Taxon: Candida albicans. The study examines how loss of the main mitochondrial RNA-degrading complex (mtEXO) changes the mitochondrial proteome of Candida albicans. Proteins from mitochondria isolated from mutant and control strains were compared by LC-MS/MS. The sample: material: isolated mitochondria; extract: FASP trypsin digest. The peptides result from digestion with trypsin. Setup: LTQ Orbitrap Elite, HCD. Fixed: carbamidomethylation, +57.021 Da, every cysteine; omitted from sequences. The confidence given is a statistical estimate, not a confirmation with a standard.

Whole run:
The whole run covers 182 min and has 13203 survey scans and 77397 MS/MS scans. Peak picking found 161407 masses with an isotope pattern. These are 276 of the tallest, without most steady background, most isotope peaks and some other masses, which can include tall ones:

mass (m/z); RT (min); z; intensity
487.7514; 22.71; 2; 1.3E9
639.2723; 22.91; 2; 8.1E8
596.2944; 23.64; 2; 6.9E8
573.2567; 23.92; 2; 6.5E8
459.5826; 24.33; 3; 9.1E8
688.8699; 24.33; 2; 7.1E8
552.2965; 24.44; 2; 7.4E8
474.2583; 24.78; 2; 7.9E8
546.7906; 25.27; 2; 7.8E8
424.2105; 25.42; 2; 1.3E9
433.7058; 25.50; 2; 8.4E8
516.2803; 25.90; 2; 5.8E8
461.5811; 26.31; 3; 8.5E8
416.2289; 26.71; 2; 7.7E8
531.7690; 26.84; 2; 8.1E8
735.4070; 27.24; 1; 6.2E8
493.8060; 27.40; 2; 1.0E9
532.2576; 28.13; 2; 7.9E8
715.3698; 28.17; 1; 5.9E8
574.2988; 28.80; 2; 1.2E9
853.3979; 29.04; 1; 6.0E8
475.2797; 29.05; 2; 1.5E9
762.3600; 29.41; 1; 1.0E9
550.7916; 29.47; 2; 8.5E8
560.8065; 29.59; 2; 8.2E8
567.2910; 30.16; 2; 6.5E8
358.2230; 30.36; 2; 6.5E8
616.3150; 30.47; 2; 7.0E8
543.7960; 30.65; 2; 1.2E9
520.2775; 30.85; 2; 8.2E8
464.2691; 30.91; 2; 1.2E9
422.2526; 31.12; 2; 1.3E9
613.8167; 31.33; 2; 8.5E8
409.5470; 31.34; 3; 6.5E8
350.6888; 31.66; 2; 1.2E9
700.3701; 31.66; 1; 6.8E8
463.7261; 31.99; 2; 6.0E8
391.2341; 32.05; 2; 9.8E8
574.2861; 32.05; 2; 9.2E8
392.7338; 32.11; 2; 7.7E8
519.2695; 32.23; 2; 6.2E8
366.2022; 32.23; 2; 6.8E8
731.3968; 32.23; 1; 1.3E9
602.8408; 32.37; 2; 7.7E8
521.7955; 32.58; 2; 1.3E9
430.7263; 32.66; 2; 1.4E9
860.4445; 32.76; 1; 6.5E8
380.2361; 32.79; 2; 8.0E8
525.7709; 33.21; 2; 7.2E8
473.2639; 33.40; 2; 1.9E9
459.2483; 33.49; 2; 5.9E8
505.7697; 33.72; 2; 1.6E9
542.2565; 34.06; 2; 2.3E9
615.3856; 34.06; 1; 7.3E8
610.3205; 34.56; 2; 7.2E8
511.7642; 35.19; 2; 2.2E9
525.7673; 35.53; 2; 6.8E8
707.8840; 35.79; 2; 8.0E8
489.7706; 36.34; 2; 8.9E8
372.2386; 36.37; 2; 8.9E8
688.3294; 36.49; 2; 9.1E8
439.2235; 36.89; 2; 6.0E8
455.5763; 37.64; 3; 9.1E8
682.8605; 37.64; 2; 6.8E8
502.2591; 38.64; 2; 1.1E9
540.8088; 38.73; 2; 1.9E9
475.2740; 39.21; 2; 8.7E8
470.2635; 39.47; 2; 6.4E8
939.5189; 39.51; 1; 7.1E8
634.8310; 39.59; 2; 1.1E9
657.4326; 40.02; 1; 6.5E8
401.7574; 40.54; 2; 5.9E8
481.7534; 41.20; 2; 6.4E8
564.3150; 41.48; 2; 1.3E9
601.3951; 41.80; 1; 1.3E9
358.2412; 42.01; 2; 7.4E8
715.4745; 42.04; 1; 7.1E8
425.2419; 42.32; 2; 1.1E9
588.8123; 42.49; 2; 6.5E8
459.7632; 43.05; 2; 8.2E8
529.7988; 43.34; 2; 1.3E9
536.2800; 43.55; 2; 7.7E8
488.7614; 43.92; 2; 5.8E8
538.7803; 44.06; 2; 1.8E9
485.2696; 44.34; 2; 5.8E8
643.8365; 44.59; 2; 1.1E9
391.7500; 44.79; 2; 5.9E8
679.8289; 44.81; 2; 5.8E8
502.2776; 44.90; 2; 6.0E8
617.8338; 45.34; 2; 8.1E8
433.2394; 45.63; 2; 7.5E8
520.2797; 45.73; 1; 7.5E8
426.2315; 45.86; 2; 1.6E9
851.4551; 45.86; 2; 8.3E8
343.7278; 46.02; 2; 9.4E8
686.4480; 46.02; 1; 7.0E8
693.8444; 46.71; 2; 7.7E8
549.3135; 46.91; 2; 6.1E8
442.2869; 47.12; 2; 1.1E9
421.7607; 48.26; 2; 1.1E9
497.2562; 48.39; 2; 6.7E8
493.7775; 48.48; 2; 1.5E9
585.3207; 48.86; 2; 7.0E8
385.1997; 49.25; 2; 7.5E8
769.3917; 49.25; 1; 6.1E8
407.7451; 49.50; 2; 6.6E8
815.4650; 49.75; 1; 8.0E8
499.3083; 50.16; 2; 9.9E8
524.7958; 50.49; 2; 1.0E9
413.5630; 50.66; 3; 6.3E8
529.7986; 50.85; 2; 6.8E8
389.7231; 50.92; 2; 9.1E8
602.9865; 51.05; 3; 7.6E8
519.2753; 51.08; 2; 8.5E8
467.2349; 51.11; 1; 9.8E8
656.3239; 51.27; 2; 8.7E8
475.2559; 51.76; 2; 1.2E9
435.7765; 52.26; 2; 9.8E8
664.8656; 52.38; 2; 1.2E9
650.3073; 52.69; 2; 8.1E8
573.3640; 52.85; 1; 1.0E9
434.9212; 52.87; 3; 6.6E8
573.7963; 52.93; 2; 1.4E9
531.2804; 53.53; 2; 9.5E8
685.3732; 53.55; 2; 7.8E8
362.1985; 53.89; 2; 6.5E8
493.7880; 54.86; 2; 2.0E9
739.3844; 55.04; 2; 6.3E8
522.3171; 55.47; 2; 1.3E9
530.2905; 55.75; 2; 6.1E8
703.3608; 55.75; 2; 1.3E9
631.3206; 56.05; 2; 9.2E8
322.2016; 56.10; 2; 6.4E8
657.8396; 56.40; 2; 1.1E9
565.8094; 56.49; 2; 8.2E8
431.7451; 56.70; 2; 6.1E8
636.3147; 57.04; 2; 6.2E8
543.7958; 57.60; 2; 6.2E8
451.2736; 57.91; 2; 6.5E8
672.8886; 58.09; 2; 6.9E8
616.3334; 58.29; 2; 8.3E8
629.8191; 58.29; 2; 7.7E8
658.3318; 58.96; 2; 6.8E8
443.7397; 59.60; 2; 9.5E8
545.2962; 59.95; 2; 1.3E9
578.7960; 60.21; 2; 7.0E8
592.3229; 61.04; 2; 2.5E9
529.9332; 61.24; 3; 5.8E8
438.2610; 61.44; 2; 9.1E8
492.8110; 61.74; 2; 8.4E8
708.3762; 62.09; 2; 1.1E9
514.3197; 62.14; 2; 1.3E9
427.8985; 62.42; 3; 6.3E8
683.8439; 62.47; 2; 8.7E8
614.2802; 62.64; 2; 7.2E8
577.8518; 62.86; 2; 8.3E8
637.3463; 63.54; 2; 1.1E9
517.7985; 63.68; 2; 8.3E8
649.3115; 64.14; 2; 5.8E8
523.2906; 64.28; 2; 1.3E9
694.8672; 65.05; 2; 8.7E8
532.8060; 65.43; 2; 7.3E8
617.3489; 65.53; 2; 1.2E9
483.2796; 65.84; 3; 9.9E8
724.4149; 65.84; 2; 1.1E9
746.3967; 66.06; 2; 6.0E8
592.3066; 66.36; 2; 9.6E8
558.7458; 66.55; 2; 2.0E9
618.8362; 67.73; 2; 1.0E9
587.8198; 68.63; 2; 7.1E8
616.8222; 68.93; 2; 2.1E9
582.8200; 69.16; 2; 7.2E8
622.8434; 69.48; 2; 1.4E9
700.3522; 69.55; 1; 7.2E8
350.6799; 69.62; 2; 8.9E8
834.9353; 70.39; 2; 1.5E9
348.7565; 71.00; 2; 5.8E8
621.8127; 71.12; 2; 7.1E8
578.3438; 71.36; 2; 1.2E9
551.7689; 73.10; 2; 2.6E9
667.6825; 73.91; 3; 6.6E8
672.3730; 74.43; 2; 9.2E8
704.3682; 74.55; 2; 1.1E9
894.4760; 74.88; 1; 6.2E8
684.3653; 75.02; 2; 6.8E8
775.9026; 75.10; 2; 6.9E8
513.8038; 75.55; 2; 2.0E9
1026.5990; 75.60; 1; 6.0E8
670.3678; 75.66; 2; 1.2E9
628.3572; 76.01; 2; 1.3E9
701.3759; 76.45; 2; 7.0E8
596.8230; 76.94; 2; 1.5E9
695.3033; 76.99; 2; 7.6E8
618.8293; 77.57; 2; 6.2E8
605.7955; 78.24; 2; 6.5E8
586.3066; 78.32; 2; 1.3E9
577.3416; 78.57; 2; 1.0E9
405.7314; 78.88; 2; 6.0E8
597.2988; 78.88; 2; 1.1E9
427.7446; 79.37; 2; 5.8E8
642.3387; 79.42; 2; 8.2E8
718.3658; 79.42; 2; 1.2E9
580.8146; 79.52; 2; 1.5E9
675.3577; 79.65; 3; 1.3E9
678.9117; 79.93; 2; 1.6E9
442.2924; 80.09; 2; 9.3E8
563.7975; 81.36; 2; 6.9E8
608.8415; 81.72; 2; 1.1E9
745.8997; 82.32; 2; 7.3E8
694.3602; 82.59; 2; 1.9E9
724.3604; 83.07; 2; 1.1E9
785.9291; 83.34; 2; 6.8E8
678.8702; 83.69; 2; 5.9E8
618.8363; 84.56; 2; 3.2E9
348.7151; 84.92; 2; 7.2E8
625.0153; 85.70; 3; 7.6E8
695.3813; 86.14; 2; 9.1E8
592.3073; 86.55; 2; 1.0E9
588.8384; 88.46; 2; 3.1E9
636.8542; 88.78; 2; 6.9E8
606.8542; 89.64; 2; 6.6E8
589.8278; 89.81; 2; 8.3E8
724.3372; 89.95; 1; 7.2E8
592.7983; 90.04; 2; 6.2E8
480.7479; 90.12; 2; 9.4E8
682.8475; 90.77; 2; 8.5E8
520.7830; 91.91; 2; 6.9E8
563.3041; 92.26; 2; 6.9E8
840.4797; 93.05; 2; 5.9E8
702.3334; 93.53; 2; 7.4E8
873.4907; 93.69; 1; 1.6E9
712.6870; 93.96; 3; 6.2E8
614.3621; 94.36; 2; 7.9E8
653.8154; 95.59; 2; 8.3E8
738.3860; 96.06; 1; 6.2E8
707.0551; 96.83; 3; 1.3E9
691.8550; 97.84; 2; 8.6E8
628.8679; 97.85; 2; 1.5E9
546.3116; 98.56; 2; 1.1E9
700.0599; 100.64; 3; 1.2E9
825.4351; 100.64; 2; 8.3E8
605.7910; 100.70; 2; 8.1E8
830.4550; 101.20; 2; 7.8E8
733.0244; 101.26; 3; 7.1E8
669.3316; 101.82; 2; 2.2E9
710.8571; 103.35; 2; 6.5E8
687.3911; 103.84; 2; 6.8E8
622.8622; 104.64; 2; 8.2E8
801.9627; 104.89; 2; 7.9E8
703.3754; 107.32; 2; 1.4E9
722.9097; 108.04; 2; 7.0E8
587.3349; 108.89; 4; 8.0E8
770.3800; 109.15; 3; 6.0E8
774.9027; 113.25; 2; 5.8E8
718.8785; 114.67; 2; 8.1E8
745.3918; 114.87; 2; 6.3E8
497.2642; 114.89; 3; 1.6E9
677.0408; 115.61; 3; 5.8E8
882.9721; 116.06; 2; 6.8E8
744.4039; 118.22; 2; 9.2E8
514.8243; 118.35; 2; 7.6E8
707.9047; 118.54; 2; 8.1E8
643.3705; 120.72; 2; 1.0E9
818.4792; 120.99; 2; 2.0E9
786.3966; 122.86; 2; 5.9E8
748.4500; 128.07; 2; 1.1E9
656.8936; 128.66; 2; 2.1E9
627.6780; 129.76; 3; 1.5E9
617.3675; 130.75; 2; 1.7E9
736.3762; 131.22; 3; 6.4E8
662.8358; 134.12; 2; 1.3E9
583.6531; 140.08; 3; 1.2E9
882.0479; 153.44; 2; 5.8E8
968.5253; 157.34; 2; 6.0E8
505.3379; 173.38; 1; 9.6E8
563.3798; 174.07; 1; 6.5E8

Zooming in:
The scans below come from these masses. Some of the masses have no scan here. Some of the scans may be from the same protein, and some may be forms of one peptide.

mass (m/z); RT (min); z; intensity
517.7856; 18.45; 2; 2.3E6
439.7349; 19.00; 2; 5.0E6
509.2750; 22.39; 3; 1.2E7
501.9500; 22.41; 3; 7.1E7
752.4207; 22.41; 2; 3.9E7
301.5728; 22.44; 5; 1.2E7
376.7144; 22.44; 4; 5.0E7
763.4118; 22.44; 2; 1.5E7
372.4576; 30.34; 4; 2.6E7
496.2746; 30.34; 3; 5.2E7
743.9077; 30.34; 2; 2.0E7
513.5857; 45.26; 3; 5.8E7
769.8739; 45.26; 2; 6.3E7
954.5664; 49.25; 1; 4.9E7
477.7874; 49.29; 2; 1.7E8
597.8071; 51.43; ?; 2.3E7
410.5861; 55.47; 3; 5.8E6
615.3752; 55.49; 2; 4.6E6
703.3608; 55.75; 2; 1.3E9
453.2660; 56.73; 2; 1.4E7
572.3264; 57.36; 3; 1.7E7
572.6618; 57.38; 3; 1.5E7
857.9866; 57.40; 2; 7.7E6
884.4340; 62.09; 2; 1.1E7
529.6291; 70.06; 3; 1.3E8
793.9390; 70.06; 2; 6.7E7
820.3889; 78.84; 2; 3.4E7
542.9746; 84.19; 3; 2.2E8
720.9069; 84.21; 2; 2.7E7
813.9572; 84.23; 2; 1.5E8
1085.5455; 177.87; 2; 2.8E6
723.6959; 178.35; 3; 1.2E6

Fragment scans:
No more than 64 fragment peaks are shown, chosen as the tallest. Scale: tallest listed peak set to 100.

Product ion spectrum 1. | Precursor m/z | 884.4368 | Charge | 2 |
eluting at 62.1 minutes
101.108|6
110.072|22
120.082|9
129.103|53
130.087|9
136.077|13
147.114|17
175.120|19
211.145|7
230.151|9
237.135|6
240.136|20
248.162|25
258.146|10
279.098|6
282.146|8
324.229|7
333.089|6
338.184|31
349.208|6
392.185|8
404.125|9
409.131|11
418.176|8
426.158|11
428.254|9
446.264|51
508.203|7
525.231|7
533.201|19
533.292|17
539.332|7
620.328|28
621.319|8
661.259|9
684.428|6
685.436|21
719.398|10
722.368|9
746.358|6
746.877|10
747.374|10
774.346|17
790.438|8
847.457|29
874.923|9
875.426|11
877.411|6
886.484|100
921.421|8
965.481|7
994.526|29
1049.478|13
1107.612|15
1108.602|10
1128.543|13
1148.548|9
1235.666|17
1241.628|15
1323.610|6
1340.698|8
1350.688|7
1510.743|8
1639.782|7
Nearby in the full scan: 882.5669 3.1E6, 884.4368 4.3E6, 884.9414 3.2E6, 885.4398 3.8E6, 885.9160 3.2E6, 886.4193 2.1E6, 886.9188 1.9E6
Putative peptide: KECDGALFGAVSSPTTK (confidence 99%)
Ions assigned:
147.11 y1 +K
248.16 y2 +T
349.21 y3 +T
446.26 y4 +P
533.29 y5 +S
620.33 y6 +S
719.40 y7 +V
790.44 y8 +A
847.46 y9 +G
994.53 y10 +F
1107.61 y11 +L
1235.67 y13 +GA
1350.69 y14 +D
1510.74 y15 +C
1639.78 y16 +E
258.15 b2 +KE
418.18 b3 +C
533.20 b4 +D
661.26 b6 +GA
774.35 b7 +L
921.42 b8 +F
1049.48 b10 +GA
1148.55 b11 +V
129.10 y1-H2O
130.09 y1-NH3
428.25 y4-H2O
746.88 y15-H2O^2+
240.14 b2-H2O
101.11 a1
230.15 a2
746.36 a7
875.43 parent-H2O^2+
333.09 internal CDG
404.13 internal CDGA
120.08 imm. F
747.37 y15-H2O^2+ isotope
Apparently also in the isolation window: QCHVIYLNSPTDYR (2+, m/z 883.43): y1 175.12, y2 338.18, b3 426.16, b4 525.23, y9 1128.54, y10 1241.63, y11 1340.70

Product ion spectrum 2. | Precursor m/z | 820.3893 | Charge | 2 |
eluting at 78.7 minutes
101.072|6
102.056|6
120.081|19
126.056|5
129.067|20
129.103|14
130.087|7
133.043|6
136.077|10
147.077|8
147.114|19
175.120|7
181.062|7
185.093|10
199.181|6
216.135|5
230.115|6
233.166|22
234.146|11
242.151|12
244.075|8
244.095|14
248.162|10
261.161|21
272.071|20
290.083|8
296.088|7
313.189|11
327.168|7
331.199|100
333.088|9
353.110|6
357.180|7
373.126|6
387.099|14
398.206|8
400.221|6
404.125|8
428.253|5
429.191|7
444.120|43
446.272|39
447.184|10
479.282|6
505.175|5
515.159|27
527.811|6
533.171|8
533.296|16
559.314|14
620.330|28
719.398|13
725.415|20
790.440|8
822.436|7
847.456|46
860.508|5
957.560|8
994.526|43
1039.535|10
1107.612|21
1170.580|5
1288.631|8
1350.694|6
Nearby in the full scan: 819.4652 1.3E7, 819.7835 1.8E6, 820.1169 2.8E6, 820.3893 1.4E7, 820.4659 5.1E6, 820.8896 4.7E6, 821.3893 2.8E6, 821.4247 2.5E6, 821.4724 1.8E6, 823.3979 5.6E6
Compared with scan 1, the neutral mass is about 128.09 Da lighter. Shared peaks include scan 1's y5, y6, y7, y8, y9, y10, y11 and y14. Shifted by that mass: that scan's b3 to 290.08 (b2 here), b6 to 533.17 (b5 here).
Putative peptide: ECDGALFGAVSSPTTK (confidence 99%)
Ions assigned:
147.11 y1 +K
248.16 y2 +T
533.30 y5 +SPT
620.33 y6 +S
719.40 y7 +V
790.44 y8 +A
847.46 y9 +G
994.53 y10 +F
1107.61 y11 +L
1350.69 y14 +DGA
290.08 b2 +EC
533.17 b5 +DGA
129.10 y1-H2O
130.09 y1-NH3
331.20 y3-H2O
428.25 y4-H2O
272.07 b2-H2O
387.10 b3-H2O
444.12 b4-H2O
515.16 b5-H2O
102.06 a1
505.18 a5
101.07 internal GA-CO
129.07 internal GA
185.09 internal SP
233.17 internal LF-CO
242.15 internal GAL
244.10 internal DGA
261.16 internal LF
333.09 internal CDG
357.18 internal DGAL
404.13 internal CDGA
120.08 imm. F
133.04 imm. C(cam)

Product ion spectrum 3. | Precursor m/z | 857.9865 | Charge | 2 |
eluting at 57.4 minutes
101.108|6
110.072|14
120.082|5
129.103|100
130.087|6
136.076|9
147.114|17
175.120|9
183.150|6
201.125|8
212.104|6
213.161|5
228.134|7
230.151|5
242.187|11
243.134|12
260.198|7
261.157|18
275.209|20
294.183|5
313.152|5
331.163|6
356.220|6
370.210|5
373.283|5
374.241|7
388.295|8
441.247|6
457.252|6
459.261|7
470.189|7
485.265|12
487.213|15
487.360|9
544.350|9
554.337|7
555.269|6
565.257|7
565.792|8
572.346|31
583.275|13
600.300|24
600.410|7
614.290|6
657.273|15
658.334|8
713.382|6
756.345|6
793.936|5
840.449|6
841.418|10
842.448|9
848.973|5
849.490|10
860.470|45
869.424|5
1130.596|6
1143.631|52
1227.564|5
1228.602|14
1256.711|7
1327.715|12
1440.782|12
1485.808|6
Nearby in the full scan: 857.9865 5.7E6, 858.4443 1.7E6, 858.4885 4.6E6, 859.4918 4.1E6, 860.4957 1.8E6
Putative peptide: KTGTALPDETVDVLKK (confidence 99%)
Ions assigned:
147.11 y1 +K
275.21 y2 +K
388.30 y3 +L
487.36 y4 +V
1143.63 y10
1256.71 y11 +L
1485.81 y14 +GTA
793.94 y15^2+ +T
230.15 b2 +KT
459.26 b5 +GTA
572.35 b6 +L
1228.60 b12
1440.78 b14 +VL
129.10 y1-H2O
130.09 y1-NH3
370.21 b4-H2O
441.25 b5-H2O
554.34 b6-H2O
101.11 a1
544.35 a6
848.97 parent-H2O^2+
331.16 internal TGTA
657.27 internal PDETVD

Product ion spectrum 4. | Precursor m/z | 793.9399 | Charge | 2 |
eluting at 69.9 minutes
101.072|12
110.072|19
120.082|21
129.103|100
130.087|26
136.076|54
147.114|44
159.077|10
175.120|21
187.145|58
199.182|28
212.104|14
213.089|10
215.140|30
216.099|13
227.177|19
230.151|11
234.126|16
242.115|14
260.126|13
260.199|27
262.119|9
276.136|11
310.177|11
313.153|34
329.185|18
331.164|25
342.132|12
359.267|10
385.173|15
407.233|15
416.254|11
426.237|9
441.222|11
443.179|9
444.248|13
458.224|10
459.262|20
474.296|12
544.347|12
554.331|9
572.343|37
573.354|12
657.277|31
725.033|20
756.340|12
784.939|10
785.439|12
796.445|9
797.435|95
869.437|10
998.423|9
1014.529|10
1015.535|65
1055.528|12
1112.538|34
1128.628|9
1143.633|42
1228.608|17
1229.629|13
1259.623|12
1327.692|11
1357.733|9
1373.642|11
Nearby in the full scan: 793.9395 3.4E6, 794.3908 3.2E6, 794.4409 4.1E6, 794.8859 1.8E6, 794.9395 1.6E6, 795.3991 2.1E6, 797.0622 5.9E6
Relative to scan 3, this peptide measures about 128.09 Da lighter. Recurring here: scan 3's b2, b5, b6, b12 and y1. Moved by the same mass: that scan's y3 to 260.20 (y2 here), y4 to 359.27 (y3 here), y10 to 1015.54 (y9 here), y11 to 1128.63 (y10 here), y14 to 1357.73 (y13 here).
Putative peptide: KTGTALPDETVDVLK (confidence 99%)
Ions assigned:
147.11 y1 +K
260.20 y2 +L
359.27 y3 +V
474.30 y4 +D
573.35 y5 +V
1015.54 y9
1128.63 y10 +L
1357.73 y13 +GTA
230.15 b2 +KT
459.26 b5 +GTA
572.34 b6 +L
1014.53 b10
1228.61 b12 +VD
1327.69 b13 +V
129.10 y1-H2O
130.09 y1-NH3
785.44 y7-H2O
554.33 b6-H2O
544.35 a6
784.94 parent-H2O^2+
242.12 internal TGT-H2O
260.13 internal TGT
331.16 internal TGTA
342.13 internal PDE
443.18 internal PDET
657.28 internal PDETVD

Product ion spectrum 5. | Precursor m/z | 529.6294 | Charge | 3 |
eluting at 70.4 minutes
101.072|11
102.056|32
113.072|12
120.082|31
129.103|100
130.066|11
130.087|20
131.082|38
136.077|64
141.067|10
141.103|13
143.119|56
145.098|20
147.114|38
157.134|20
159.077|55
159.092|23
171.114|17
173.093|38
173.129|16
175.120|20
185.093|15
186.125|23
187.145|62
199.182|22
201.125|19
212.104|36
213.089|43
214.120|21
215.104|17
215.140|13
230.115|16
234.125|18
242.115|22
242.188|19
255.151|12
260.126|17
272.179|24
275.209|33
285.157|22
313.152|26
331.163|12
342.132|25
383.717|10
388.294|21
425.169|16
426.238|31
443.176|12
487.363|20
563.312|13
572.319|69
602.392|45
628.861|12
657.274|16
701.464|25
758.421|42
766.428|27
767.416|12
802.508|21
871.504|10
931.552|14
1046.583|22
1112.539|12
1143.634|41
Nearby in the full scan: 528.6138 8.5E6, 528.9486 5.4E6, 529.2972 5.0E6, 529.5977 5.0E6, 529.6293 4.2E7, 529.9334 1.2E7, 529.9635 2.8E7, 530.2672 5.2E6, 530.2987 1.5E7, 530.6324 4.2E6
Relative to scan 3, this peptide measures about 128.09 Da lighter. The peaks in common include that scan's y1, y2, y3, y4 and y10. Shifted by that mass: that scan's b5 to 331.16 (b4 here).
Putative peptide: TGTALPDETVDVLKK (confidence 99%)
Ions assigned:
147.11 y1 +K
275.21 y2 +K
388.29 y3 +L
487.36 y4 +V
602.39 y5 +D
701.46 y6 +V
802.51 y7 +T
931.55 y8 +E
1046.58 y9 +D
1143.63 y10 +P
572.32 y10^2+
628.86 y11^2+ +L
159.08 b2 +TG
260.13 b3 +T
331.16 b4 +A
129.10 y1-H2O
130.09 y1-NH3
563.31 y10-H2O^2+
141.07 b2-H2O
242.12 b3-H2O
313.15 b4-H2O
426.24 b5-H2O
131.08 a2
212.10 internal GTA-H2O
230.12 internal GTA
342.13 internal PDE
657.27 internal PDETVD
102.06 imm. E

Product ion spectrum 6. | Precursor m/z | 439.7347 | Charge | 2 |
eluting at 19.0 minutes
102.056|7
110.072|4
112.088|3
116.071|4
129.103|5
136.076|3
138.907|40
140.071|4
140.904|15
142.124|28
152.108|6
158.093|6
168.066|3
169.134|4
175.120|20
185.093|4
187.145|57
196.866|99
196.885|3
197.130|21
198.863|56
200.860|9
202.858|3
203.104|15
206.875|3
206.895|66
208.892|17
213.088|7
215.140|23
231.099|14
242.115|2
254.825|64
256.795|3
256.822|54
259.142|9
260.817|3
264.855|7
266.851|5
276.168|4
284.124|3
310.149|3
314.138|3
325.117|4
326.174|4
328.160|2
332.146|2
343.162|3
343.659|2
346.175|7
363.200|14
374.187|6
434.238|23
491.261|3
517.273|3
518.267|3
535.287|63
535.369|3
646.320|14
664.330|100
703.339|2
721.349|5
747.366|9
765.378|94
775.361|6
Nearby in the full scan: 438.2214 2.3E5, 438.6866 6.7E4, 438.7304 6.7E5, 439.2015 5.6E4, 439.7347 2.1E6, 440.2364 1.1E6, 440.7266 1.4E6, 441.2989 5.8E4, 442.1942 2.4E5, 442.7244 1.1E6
Putative peptide: ITETASTR (confidence 99%)
Ions assigned:
175.12 y1 +R
276.17 y2 +T
363.20 y3 +S
434.24 y4 +A
535.29 y5 +T
664.33 y6 +E
765.38 y7 +T
215.14 b2 +IT
158.09 y1-NH3
259.14 y2-NH3
346.18 y3-NH3
517.27 y5-H2O
646.32 y6-H2O
747.37 y7-H2O
374.19 y7-H2O^2+
197.13 b2-H2O
326.17 b3-H2O
187.15 a2
203.10 internal TE-CO
213.09 internal TE-H2O
231.10 internal TE
314.14 internal TET-H2O
332.15 internal TET
102.06 imm. E
112.09 imm. R-NH3

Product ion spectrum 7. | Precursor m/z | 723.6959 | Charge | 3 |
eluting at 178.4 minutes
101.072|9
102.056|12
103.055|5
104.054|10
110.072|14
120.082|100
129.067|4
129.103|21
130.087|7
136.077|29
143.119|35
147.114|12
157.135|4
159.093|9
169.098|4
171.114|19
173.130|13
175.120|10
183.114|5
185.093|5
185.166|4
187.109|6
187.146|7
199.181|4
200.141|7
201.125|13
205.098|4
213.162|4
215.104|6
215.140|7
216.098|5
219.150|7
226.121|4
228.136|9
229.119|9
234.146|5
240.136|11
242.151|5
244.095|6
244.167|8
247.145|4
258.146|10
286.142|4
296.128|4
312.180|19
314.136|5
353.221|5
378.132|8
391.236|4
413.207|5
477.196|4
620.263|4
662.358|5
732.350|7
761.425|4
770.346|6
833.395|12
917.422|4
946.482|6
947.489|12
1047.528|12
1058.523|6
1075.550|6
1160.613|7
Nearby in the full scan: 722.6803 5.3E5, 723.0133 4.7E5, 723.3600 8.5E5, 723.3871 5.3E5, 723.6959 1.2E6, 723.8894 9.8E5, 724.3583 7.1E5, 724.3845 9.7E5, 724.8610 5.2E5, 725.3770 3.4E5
Putative peptide: HDLQFEFVNLDAGFELFK (confidence 60%)
Ions assigned:
147.11 y1 +K
770.35 b6
917.42 b7 +F
129.10 y1-H2O
130.09 y1-NH3
244.10 internal DAG
101.07 imm. Q
102.06 imm. E
110.07 imm. H
120.08 imm. F

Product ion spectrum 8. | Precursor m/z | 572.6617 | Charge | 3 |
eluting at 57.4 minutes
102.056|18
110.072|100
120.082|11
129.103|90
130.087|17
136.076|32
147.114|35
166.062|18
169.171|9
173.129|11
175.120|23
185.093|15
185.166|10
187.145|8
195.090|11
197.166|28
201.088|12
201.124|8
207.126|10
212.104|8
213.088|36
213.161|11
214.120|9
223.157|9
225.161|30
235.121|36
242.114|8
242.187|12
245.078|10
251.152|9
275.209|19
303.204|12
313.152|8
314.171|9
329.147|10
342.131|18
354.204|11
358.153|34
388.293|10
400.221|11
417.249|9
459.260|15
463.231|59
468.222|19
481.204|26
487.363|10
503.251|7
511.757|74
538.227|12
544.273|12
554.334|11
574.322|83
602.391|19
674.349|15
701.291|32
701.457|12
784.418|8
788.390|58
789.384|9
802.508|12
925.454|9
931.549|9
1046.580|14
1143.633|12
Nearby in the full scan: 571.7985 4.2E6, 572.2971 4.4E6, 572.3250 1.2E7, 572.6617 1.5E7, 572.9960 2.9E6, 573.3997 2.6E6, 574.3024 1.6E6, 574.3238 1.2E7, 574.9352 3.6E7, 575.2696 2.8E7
Putative peptide: KTGTALPDETVDVLKK as its M+1 isotope (confidence 99%)
Ions assigned:
147.11 y1 +K
275.21 y2 +K
388.29 y3 +L
487.36 y4 +V
602.39 y5 +D
701.46 y6 +V
802.51 y7 +T
931.55 y8 +E
1046.58 y9 +D
1143.63 y10 +P
459.26 b5
784.42 b8 +LPD
129.10 y1-H2O
130.09 y1-NH3
554.33 b6-H2O
102.06 imm. E

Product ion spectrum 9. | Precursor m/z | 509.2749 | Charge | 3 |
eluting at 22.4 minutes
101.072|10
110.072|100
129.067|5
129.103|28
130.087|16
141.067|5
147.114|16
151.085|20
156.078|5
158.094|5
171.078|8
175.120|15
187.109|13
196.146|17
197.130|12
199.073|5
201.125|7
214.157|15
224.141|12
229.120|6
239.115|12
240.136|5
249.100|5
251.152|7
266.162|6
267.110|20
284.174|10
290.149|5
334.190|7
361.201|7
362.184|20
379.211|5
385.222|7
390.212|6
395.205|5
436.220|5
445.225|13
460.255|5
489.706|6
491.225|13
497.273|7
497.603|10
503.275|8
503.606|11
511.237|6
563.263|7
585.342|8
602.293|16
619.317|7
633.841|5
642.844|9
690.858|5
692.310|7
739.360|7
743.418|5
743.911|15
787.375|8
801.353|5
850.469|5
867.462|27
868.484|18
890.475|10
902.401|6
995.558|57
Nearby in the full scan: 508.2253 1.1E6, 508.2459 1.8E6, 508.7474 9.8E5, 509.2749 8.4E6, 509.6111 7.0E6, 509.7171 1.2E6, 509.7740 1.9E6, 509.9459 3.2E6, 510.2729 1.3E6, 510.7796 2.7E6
Putative peptide: QLHEKPSVTVTHK, carrying a sodium ion in place of a proton (+21.982 Da) at an undetermined site (confidence 90%)
Ions assigned:
147.11 y1 +K
284.17 y2 +H
385.22 y3 +T
585.34 y5 +TV
868.48 y8 +PSV
642.84 y11^2+ +HE[Cation:Na]K
379.21 b3 +QLH
129.10 y1-H2O
130.09 y1-NH3
266.16 y2-H2O
334.19 y6-NH3^2+
633.84 y11-H2O^2+
224.14 b2-H2O
361.20 b3-H2O
362.18 b3-NH3
101.07 a1
214.16 a2
503.28 parent-H2O^3+
503.61 parent-NH3^3+
110.07 imm. H

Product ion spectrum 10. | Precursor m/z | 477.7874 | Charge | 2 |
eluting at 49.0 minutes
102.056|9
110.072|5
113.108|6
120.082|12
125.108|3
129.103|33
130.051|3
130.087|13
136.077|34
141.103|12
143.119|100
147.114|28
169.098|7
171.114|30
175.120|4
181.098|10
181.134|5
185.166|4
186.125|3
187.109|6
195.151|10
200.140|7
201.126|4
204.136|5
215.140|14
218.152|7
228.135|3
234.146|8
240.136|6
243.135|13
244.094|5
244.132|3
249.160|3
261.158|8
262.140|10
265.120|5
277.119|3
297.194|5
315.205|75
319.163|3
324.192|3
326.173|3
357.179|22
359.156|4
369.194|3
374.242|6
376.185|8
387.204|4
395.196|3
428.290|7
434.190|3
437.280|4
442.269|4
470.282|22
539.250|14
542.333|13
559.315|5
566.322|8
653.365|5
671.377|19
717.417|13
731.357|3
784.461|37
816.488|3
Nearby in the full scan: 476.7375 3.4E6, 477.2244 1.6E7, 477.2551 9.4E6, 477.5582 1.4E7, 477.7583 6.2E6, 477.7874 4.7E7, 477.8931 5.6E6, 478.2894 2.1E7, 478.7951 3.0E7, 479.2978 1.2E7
Putative peptide: AVLENLPAK (confidence 99%)
Ions assigned:
147.11 y1 +K
218.15 y2 +A
315.21 y3 +P
428.29 y4 +L
542.33 y5 +N
671.38 y6 +E
784.46 y7 +L
442.27 y8^2+ +V
171.11 b2 +AV
129.10 y1-H2O
130.09 y1-NH3
200.14 y2-H2O
201.13 y2-NH3
297.19 y3-H2O
653.37 y6-H2O
143.12 a2
141.10 internal PA-CO
169.10 internal PA
215.14 internal LE-CO
228.14 internal NL
243.14 internal LE
244.09 internal EN
357.18 internal LEN
102.06 imm. E

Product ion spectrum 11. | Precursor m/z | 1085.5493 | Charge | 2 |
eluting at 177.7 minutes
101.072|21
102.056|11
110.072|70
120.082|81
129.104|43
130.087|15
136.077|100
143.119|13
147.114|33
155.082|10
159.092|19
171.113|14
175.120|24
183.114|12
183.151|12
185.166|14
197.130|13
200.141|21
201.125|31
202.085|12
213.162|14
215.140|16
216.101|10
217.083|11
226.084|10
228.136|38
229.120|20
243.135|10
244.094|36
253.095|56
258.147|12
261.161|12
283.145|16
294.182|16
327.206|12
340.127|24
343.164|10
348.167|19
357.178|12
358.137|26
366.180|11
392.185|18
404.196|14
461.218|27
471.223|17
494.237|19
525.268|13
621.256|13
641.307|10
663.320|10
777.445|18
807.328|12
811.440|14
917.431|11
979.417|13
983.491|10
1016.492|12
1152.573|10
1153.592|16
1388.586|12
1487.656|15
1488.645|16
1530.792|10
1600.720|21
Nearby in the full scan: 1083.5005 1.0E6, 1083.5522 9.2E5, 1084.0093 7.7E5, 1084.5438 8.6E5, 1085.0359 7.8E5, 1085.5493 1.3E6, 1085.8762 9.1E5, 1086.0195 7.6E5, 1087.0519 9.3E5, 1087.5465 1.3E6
Putative peptide: HDLQFEFVNLDAGFELFK as its M+1 isotope (confidence 99%)
Ions assigned:
147.11 y1 +K
294.18 y2 +F
811.44 y7
1153.59 y10 +NLD
253.10 b2 +HD
366.18 b3 +L
494.24 b4 +Q
641.31 b5 +F
917.43 b7 +EF
1016.49 b8 +V
129.10 y1-H2O
130.09 y1-NH3
348.17 b3-H2O
244.09 internal DAG
327.21 internal VNL
343.16 internal NLD
357.18 internal DLQ
101.07 imm. Q
102.06 imm. E
110.07 imm. H
120.08 imm. F

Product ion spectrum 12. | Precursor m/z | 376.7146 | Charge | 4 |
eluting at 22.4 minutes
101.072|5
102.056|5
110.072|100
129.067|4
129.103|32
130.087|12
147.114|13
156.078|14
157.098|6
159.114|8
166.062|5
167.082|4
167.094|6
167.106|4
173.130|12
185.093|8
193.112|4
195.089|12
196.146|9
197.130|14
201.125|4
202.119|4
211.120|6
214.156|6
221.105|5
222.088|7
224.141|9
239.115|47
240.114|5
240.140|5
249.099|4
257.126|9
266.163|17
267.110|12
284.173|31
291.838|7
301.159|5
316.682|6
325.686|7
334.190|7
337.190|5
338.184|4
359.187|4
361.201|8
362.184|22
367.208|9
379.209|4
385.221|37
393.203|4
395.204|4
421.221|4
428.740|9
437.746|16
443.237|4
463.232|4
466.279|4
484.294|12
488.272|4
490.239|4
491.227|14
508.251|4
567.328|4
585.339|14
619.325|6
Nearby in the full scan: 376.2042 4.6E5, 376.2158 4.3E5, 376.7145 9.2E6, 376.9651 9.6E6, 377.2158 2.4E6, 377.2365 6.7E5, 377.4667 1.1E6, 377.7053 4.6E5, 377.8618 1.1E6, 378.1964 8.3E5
Compared with scan 9, the neutral mass is about 21.97 Da lighter. Recurring here: scan 9's b3, y1, y2, y3 and y5.
Putative peptide: QLHEKPSVTVTHK (confidence 99%)
Ions assigned:
147.11 y1 +K
284.17 y2 +H
385.22 y3 +T
193.11 y3^2+
484.29 y4 +V
585.34 y5 +T
379.21 b3 +QLH
508.25 b4 +E
367.21 b6^2+ +KP
129.10 y1-H2O
130.09 y1-NH3
266.16 y2-H2O
466.28 y4-H2O
567.33 y5-H2O
334.19 y6-NH3^2+
224.14 b2-H2O
361.20 b3-H2O
362.18 b3-NH3
490.24 b4-H2O
491.23 b4-NH3
619.33 b5-NH3
101.07 a1
214.16 a2
157.10 internal PS-CO
167.08 internal PS-H2O
173.13 internal VT-CO
185.09 internal PS
201.13 internal VT
211.12 internal TH-CO
221.11 internal TH-H2O
239.12 internal TH
249.10 internal HE-H2O
267.11 internal HE
338.18 internal VTH
395.20 internal HEK
102.06 imm. E
110.07 imm. H

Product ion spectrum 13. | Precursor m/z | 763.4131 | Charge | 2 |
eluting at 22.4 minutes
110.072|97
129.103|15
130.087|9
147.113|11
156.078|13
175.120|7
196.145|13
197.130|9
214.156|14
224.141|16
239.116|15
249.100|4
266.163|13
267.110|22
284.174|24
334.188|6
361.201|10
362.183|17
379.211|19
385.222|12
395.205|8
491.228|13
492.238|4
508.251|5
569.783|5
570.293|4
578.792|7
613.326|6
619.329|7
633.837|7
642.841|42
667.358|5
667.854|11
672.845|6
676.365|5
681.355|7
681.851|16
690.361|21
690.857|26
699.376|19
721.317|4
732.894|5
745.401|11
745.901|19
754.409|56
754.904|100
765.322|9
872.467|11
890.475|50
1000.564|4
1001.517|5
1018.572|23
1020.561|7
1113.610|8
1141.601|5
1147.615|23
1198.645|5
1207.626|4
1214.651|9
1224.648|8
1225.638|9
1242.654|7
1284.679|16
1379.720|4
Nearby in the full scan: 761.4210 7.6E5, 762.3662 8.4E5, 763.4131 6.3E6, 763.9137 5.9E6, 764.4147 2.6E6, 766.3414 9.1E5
Same neutral mass and time as scan 9, whose b3, y2, y3 and y11^2+ recur. So it is probably the same peptide, although on its own this scan gives no match.
Putative peptide: not identified

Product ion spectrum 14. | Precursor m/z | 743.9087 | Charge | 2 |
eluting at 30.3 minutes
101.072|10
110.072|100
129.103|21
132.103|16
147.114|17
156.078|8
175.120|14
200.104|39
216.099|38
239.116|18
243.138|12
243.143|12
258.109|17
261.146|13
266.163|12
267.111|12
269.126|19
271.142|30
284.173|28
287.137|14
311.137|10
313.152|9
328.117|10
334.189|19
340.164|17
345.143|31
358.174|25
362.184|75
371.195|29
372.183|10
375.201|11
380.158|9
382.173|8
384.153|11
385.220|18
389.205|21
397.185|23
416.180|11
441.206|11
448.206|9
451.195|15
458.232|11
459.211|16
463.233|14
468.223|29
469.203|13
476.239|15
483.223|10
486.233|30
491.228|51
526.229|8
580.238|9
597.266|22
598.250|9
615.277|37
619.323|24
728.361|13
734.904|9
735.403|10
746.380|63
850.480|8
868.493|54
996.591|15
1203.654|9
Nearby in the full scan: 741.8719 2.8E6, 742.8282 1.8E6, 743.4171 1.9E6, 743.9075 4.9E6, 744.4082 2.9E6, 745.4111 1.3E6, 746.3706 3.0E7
Relative to scan 12, this peptide measures about 17.03 Da lighter. The peaks in common include scan 12's y1, y2 and y3. Moved by the same mass: scan 12's b3 to 362.18, b4 to 491.23.
Putative peptide: [Gln->pyro-Glu]-QLHEKPSVTVTHK (confidence 99%)
Ions assigned:
147.11 y1 +K
284.17 y2 +H
385.22 y3 +T
868.49 y8
996.59 y9 +K
362.18 b3 +[Gln->pyro-Glu]-QLH
491.23 b4 +E
619.32 b5 +K
1203.65 b11
129.10 y1-H2O
266.16 y2-H2O
850.48 y8-H2O
334.19 a3
463.23 a4
734.90 parent-H2O^2+
101.07 imm. Q
110.07 imm. H
735.40 parent-H2O^2+ isotope

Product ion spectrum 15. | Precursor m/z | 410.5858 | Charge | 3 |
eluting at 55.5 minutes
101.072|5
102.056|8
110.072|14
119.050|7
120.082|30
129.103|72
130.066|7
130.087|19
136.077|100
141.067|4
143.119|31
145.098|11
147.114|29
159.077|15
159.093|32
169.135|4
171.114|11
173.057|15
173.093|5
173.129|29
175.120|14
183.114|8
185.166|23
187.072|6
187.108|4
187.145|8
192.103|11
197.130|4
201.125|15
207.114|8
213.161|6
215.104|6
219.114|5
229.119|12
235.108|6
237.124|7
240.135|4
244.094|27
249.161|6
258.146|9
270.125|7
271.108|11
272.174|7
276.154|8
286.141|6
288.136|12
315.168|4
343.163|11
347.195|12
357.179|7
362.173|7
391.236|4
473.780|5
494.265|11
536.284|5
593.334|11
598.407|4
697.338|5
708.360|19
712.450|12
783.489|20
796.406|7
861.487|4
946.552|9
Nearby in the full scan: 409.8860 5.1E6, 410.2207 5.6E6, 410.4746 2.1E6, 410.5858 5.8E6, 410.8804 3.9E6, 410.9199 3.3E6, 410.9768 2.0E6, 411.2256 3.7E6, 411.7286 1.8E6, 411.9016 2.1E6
Putative peptide: LGLYANVRPVK (confidence 99%)
Ions assigned:
147.11 y1 +K
598.41 y5
712.45 y6 +N
783.49 y7 +A
946.55 y8 +Y
473.78 y8^2+
171.11 b2 +LG
129.10 y1-H2O
130.09 y1-NH3
143.12 a2
136.08 imm. Y

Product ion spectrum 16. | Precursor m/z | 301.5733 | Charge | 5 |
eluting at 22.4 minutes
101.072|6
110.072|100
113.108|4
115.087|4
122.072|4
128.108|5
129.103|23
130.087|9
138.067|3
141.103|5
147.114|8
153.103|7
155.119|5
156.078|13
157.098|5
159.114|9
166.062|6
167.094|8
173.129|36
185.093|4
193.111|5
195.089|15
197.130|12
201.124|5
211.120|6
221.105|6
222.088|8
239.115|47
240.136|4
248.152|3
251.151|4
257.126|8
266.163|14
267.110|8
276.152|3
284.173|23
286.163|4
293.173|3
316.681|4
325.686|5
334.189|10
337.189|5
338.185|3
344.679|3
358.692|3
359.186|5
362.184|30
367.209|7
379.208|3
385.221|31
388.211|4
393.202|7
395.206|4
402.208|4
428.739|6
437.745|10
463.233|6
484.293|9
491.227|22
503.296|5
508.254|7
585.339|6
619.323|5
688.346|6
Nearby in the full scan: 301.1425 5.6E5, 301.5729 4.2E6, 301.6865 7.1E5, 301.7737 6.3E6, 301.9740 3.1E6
Same neutral mass as scan 12, in a different charge state and at about the same time. Shared peaks include scan 12's b3, b4, b6^2+, y1, y2, y3, y4 and y5.
Putative peptide: QLHEKPSVTVTHK (confidence 99%)
Ions assigned:
147.11 y1 +K
284.17 y2 +H
385.22 y3 +T
484.29 y4 +V
585.34 y5 +T
293.17 y5^2+
379.21 b3 +QLH
508.25 b4 +E
367.21 b6^2+ +KP
129.10 y1-H2O
130.09 y1-NH3
266.16 y2-H2O
362.18 b3-NH3
491.23 b4-NH3
619.32 b5-NH3
358.69 b6-NH3^2+
402.21 b7-NH3^2+
101.07 a1
157.10 internal PS-CO
173.13 internal VT-CO
185.09 internal PS
201.12 internal VT
211.12 internal TH-CO
221.11 internal TH-H2O
239.12 internal TH
251.15 internal LH
267.11 internal HE
338.19 internal VTH
395.21 internal HEK
110.07 imm. H

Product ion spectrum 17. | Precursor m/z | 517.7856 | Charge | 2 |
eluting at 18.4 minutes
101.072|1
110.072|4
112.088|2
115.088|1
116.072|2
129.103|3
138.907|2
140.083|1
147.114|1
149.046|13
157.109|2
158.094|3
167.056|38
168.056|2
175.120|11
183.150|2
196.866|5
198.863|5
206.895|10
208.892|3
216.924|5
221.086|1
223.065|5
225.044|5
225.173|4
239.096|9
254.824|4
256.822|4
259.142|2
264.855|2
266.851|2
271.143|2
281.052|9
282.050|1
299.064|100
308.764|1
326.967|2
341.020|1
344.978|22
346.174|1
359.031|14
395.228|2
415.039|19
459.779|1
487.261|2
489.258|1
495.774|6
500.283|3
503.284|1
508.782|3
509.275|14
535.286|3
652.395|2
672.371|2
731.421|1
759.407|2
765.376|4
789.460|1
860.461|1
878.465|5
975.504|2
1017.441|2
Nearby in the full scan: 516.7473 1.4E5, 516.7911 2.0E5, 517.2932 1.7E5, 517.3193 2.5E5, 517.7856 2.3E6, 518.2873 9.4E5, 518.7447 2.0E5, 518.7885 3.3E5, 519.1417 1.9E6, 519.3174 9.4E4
Relative to scan 6, the neutral mass is about 156.10 Da heavier. Recurring here: that scan's y1, y5 and y7.
Putative peptide: RITETASTR (confidence 90%)
Ions assigned:
175.12 y1 +R
535.29 y5
765.38 y7 +TE
878.47 y8 +I
500.28 b4
672.37 b6 +TA
759.41 b7 +S
860.46 b8 +T
157.11 y1-H2O
158.09 y1-NH3
259.14 y2-NH3
346.17 y3-NH3
508.78 parent-H2O^2+
509.28 parent-NH3^2+
112.09 imm. R-NH3

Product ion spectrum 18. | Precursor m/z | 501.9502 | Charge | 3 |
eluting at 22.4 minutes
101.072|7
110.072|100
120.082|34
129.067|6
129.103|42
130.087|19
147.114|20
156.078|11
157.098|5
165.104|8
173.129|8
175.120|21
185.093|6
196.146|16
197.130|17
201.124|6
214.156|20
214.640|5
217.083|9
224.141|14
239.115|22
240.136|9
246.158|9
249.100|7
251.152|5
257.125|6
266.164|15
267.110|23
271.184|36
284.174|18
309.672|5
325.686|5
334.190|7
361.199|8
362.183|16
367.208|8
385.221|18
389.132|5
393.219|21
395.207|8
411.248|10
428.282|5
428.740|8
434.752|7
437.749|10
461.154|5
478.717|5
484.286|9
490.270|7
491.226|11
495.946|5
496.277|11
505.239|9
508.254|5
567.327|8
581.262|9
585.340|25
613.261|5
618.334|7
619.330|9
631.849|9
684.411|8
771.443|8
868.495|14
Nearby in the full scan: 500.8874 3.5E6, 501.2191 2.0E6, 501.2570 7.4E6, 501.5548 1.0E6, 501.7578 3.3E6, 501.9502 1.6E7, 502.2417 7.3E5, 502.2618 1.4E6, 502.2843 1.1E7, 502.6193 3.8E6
The same neutral mass as scan 12, at another charge and at about the same time. Recurring here: that scan's b4, b6^2+, y1, y2, y3, y4 and y5.
Putative peptide: QLHEKPSVTVTHK (confidence 99%)
Ions assigned:
147.11 y1 +K
284.17 y2 +H
385.22 y3 +T
484.29 y4 +V
585.34 y5 +T
684.41 y6 +V
771.44 y7 +S
868.50 y8 +P
434.75 y8^2+
631.85 y11^2+ +HEK
508.25 b4
367.21 b6^2+ +KP
129.10 y1-H2O
130.09 y1-NH3
266.16 y2-H2O
567.33 y5-H2O
334.19 y6-NH3^2+
224.14 b2-H2O
361.20 b3-H2O
362.18 b3-NH3
491.23 b4-NH3
618.33 b5-H2O
619.33 b5-NH3
309.67 b5-H2O^2+
101.07 a1
214.16 a2
495.95 parent-H2O^3+
496.28 parent-NH3^3+
157.10 internal PS-CO
173.13 internal VT-CO
185.09 internal PS
201.12 internal VT
239.12 internal TH
249.10 internal HE-H2O
251.15 internal LH
267.11 internal HE
395.21 internal HEK
110.07 imm. H

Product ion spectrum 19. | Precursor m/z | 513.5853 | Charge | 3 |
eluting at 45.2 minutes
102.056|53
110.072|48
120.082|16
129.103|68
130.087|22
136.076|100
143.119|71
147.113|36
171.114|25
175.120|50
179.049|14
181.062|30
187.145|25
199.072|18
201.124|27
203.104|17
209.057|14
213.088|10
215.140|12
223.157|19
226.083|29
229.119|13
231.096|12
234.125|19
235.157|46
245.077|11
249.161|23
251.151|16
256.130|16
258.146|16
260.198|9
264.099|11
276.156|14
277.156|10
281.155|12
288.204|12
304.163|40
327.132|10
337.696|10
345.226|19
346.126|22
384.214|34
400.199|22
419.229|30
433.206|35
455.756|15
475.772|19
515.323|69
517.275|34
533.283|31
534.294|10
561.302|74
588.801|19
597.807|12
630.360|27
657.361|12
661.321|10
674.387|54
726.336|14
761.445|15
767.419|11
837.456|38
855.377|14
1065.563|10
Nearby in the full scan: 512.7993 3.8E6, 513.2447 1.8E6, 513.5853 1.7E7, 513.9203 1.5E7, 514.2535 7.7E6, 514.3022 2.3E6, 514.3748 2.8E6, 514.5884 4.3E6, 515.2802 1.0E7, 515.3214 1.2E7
Putative peptide: ENTEDLYIKEER (confidence 99%)
Ions assigned:
175.12 y1 +R
304.16 y2 +E
433.21 y3 +E
561.30 y4 +K
281.16 y4^2+
674.39 y5 +I
337.70 y5^2+
837.46 y6 +Y
419.23 y6^2+
475.77 y7^2+ +L
1065.56 y8 +D
533.28 y8^2+
597.81 y9^2+ +E
657.36 y5-NH3
588.80 y9-H2O^2+
226.08 b2-H2O
327.13 b3-H2O
102.06 a1
346.13 internal TED
534.29 internal YIKE
136.08 imm. Y

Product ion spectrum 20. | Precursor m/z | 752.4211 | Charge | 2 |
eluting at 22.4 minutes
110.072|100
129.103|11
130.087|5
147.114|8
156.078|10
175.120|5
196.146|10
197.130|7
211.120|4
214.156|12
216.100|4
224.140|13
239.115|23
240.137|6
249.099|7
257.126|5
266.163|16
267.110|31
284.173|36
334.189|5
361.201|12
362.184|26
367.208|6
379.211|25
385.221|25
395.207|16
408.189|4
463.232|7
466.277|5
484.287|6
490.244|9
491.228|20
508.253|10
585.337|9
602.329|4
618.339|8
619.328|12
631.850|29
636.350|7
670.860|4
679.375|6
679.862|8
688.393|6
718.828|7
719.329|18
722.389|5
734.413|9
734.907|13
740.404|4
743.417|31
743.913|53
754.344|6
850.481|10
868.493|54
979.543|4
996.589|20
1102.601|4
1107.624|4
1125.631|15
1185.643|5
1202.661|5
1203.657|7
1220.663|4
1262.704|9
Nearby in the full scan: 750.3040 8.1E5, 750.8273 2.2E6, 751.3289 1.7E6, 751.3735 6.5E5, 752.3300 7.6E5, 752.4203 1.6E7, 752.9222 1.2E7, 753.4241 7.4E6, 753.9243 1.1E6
Same neutral mass as scan 18, in a different charge state and at about the same time. The peaks in common include that scan's b6^2+, y1, y2, y3, y4, y5, y8 and y11^2+.
Putative peptide: QLHEKPSVTVTHK (confidence 99%)
Ions assigned:
147.11 y1 +K
284.17 y2 +H
385.22 y3 +T
484.29 y4 +V
585.34 y5 +T
868.49 y8 +PSV
996.59 y9 +K
1125.63 y10 +E
631.85 y11^2+ +H
688.39 y12^2+ +L
379.21 b3 +QLH
508.25 b4 +E
636.35 b5 +K
367.21 b6^2+ +P
1220.66 b11
679.38 b12^2+ +H
129.10 y1-H2O
130.09 y1-NH3
266.16 y2-H2O
466.28 y4-H2O
850.48 y8-H2O
1107.62 y10-H2O
224.14 b2-H2O
361.20 b3-H2O
362.18 b3-NH3
490.24 b4-H2O
491.23 b4-NH3
618.34 b5-H2O
619.33 b5-NH3
1102.60 b10-NH3
1202.66 b11-H2O
602.33 b11-NH3^2+
670.86 b12-NH3^2+
214.16 a2
743.42 parent-H2O^2+
743.91 parent-NH3^2+
211.12 internal TH-CO
239.12 internal TH
249.10 internal HE-H2O
267.11 internal HE
395.21 internal HEK
110.07 imm. H

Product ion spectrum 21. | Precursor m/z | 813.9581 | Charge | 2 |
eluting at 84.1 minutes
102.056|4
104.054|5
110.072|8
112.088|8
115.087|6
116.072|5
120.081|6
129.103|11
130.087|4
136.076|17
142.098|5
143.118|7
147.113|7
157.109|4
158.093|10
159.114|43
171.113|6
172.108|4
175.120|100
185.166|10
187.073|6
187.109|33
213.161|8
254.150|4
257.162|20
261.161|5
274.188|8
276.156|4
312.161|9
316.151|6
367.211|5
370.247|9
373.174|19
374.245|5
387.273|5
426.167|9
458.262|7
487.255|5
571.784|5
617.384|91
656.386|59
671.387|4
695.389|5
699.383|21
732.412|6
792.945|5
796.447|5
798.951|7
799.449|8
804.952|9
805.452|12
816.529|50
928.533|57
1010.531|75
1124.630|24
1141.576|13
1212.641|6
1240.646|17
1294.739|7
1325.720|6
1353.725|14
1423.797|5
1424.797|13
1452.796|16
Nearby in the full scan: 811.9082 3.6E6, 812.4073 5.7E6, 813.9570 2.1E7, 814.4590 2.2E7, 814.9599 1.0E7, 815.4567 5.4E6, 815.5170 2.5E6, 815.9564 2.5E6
Putative peptide: SVEGIGRPVDMVIVR (confidence 99%)
Ions assigned:
175.12 y1 +R
274.19 y2 +V
387.27 y3 +I
617.38 y5 +MV
732.41 y6 +D
928.53 y8 +PV
656.39 y12^2+
187.11 b2 +SV
316.15 b3 +E
373.17 b4 +G
699.38 b7 +IGR
1010.53 b10 +PVD
1141.58 b11 +M
1240.65 b12 +V
1353.73 b13 +I
1452.80 b14 +V
157.11 y1-H2O
158.09 y1-NH3
257.16 y2-NH3
370.25 y3-NH3
1124.63 y10-NH3
1294.74 y12-NH3
159.11 a2
671.39 a7
1212.64 a12
1424.80 a14
804.95 parent-H2O^2+
805.45 parent-NH3^2+
143.12 internal GI-CO
171.11 internal GI
185.17 internal VI-CO
187.07 internal EG
213.16 internal VI
102.06 imm. E
104.05 imm. M
112.09 imm. R-NH3

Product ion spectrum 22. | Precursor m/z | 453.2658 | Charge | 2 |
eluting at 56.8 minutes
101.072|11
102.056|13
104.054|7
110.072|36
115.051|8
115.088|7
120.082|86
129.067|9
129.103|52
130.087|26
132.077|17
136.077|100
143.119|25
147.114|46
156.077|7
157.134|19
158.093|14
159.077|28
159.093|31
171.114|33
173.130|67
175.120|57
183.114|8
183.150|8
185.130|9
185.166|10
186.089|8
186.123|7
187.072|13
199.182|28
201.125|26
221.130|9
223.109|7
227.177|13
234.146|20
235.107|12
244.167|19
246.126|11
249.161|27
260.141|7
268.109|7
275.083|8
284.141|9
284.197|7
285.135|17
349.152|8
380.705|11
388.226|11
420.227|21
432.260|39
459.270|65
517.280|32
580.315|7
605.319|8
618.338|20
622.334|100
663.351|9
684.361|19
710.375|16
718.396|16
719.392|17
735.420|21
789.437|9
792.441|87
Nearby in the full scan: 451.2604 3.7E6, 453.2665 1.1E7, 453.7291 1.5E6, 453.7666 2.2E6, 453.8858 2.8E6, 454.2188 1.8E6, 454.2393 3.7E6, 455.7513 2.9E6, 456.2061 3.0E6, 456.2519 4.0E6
Relative to scan 15, this peptide measures about 324.22 Da lighter. Shared peaks include that scan's b2. Moved by the same mass: that scan's y7 to 459.27 (y4 here), y8 to 622.33 (y5 here).
Putative peptide: LGLYANVR (confidence 99%)
Ions assigned:
175.12 y1 +R
459.27 y4 +ANV
622.33 y5 +Y
735.42 y6 +L
792.44 y7 +G
171.11 b2 +LG
284.20 b3 +L
158.09 y1-NH3
718.40 y6-NH3
143.12 a2
349.15 internal YAN
136.08 imm. Y

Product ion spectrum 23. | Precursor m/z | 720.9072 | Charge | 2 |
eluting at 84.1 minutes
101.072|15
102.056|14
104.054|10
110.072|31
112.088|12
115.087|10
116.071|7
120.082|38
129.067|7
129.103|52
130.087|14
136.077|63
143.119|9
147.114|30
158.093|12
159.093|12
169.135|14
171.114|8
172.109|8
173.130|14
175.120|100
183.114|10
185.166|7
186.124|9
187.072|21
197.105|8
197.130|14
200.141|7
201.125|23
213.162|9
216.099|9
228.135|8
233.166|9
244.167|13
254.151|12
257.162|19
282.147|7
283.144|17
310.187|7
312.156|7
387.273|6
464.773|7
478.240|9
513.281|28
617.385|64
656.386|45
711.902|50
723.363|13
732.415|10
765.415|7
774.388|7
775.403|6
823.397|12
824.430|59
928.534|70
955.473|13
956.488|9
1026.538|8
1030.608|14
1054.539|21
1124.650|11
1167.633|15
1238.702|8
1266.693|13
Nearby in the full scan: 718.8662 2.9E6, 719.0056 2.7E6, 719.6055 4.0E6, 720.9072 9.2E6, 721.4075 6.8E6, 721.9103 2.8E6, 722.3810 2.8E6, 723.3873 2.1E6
Compared with scan 21, this peptide measures about 186.10 Da lighter. The two peak together, so the shorter may have broken off the longer in the ion source. The peaks in common include that scan's y1, y3, y5, y6, y8 and y12^2+. Shifted by that mass: that scan's b4 to 187.07 (b2 here), b7 to 513.28 (b5 here), b10 to 824.43 (b8 here), b11 to 955.47 (b9 here), b12 to 1054.54 (b10 here).
Putative peptide: EGIGRPVDMVIVR (confidence 99%)
Ions assigned:
175.12 y1 +R
387.27 y3 +IV
617.39 y5 +MV
732.42 y6 +D
928.53 y8 +PV
464.77 y8^2+
656.39 y12^2+
187.07 b2 +EG
513.28 b5 +IGR
824.43 b8 +PVD
955.47 b9 +M
478.24 b9^2+
1054.54 b10 +V
1167.63 b11 +I
1266.69 b12 +V
158.09 y1-NH3
257.16 y2-NH3
282.15 b3-H2O
102.06 a1
1238.70 a12
711.90 parent-H2O^2+
143.12 internal GI-CO
169.14 internal PV-CO
171.11 internal GI
185.17 internal VI-CO
197.13 internal PV
213.16 internal VI
228.14 internal GIG
312.16 internal PVD
104.05 imm. M
112.09 imm. R-NH3

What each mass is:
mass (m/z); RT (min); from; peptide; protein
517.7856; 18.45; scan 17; RITETASTR; LYS12
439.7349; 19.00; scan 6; ITETASTR; LYS12
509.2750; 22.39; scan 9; QLHEKPSVTVTHK with a sodium ion in place of a proton (+21.982 Da); the site is not settled; LYS12
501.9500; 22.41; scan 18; QLHEKPSVTVTHK; LYS12
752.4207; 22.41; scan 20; QLHEKPSVTVTHK; LYS12
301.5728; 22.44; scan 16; QLHEKPSVTVTHK; LYS12
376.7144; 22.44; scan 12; QLHEKPSVTVTHK; LYS12
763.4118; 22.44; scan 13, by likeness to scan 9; QLHEKPSVTVTHK with a sodium ion in place of a proton (+21.982 Da); the site is not settled; LYS12
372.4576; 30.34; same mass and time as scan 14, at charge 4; [Gln->pyro-Glu]-QLHEKPSVTVTHK; LYS12
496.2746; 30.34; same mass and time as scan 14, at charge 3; [Gln->pyro-Glu]-QLHEKPSVTVTHK; LYS12
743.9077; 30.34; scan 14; [Gln->pyro-Glu]-QLHEKPSVTVTHK; LYS12
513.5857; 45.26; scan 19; ENTEDLYIKEER; LYS12
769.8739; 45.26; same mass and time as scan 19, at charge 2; ENTEDLYIKEER; LYS12
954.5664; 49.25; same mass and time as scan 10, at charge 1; AVLENLPAK; LYS12
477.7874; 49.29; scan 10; AVLENLPAK; LYS12
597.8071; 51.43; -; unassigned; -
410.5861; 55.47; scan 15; LGLYANVRPVK; LYS12
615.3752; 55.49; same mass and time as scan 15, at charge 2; LGLYANVRPVK; LYS12
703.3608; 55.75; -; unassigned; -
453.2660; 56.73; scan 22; LGLYANVR; LYS12
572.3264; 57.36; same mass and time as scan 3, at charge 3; KTGTALPDETVDVLKK; LYS12
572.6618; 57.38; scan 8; KTGTALPDETVDVLKK as its M+1 isotope; LYS12
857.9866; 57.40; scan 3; KTGTALPDETVDVLKK; LYS12
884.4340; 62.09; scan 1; KECDGALFGAVSSPTTK; LYS12
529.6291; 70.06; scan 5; TGTALPDETVDVLKK; LYS12
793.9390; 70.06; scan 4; KTGTALPDETVDVLK; LYS12
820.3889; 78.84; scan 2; ECDGALFGAVSSPTTK; LYS12
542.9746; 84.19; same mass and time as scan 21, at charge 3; SVEGIGRPVDMVIVR; LYS12
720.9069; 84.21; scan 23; EGIGRPVDMVIVR; LYS12
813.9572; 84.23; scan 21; SVEGIGRPVDMVIVR; LYS12
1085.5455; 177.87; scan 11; HDLQFEFVNLDAGFELFK as its M+1 isotope; LYS12
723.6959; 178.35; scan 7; HDLQFEFVNLDAGFELFK (uncertain); LYS12, if the peptide is right

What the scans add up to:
- Scans 1, 2, 3, 4, 5, 6, 8, 9, 10, 11, 12, 14, 15, 16, 17, 18, 19, 20, 21, 22 and 23: 15 peptides of homoisocitrate dehydrogenase (LYS12, Q5A9D9). These scans cover residues 42-100, 115-152, 168-176 and 199-211 of its 376 residues. Scan 7 may belong here too.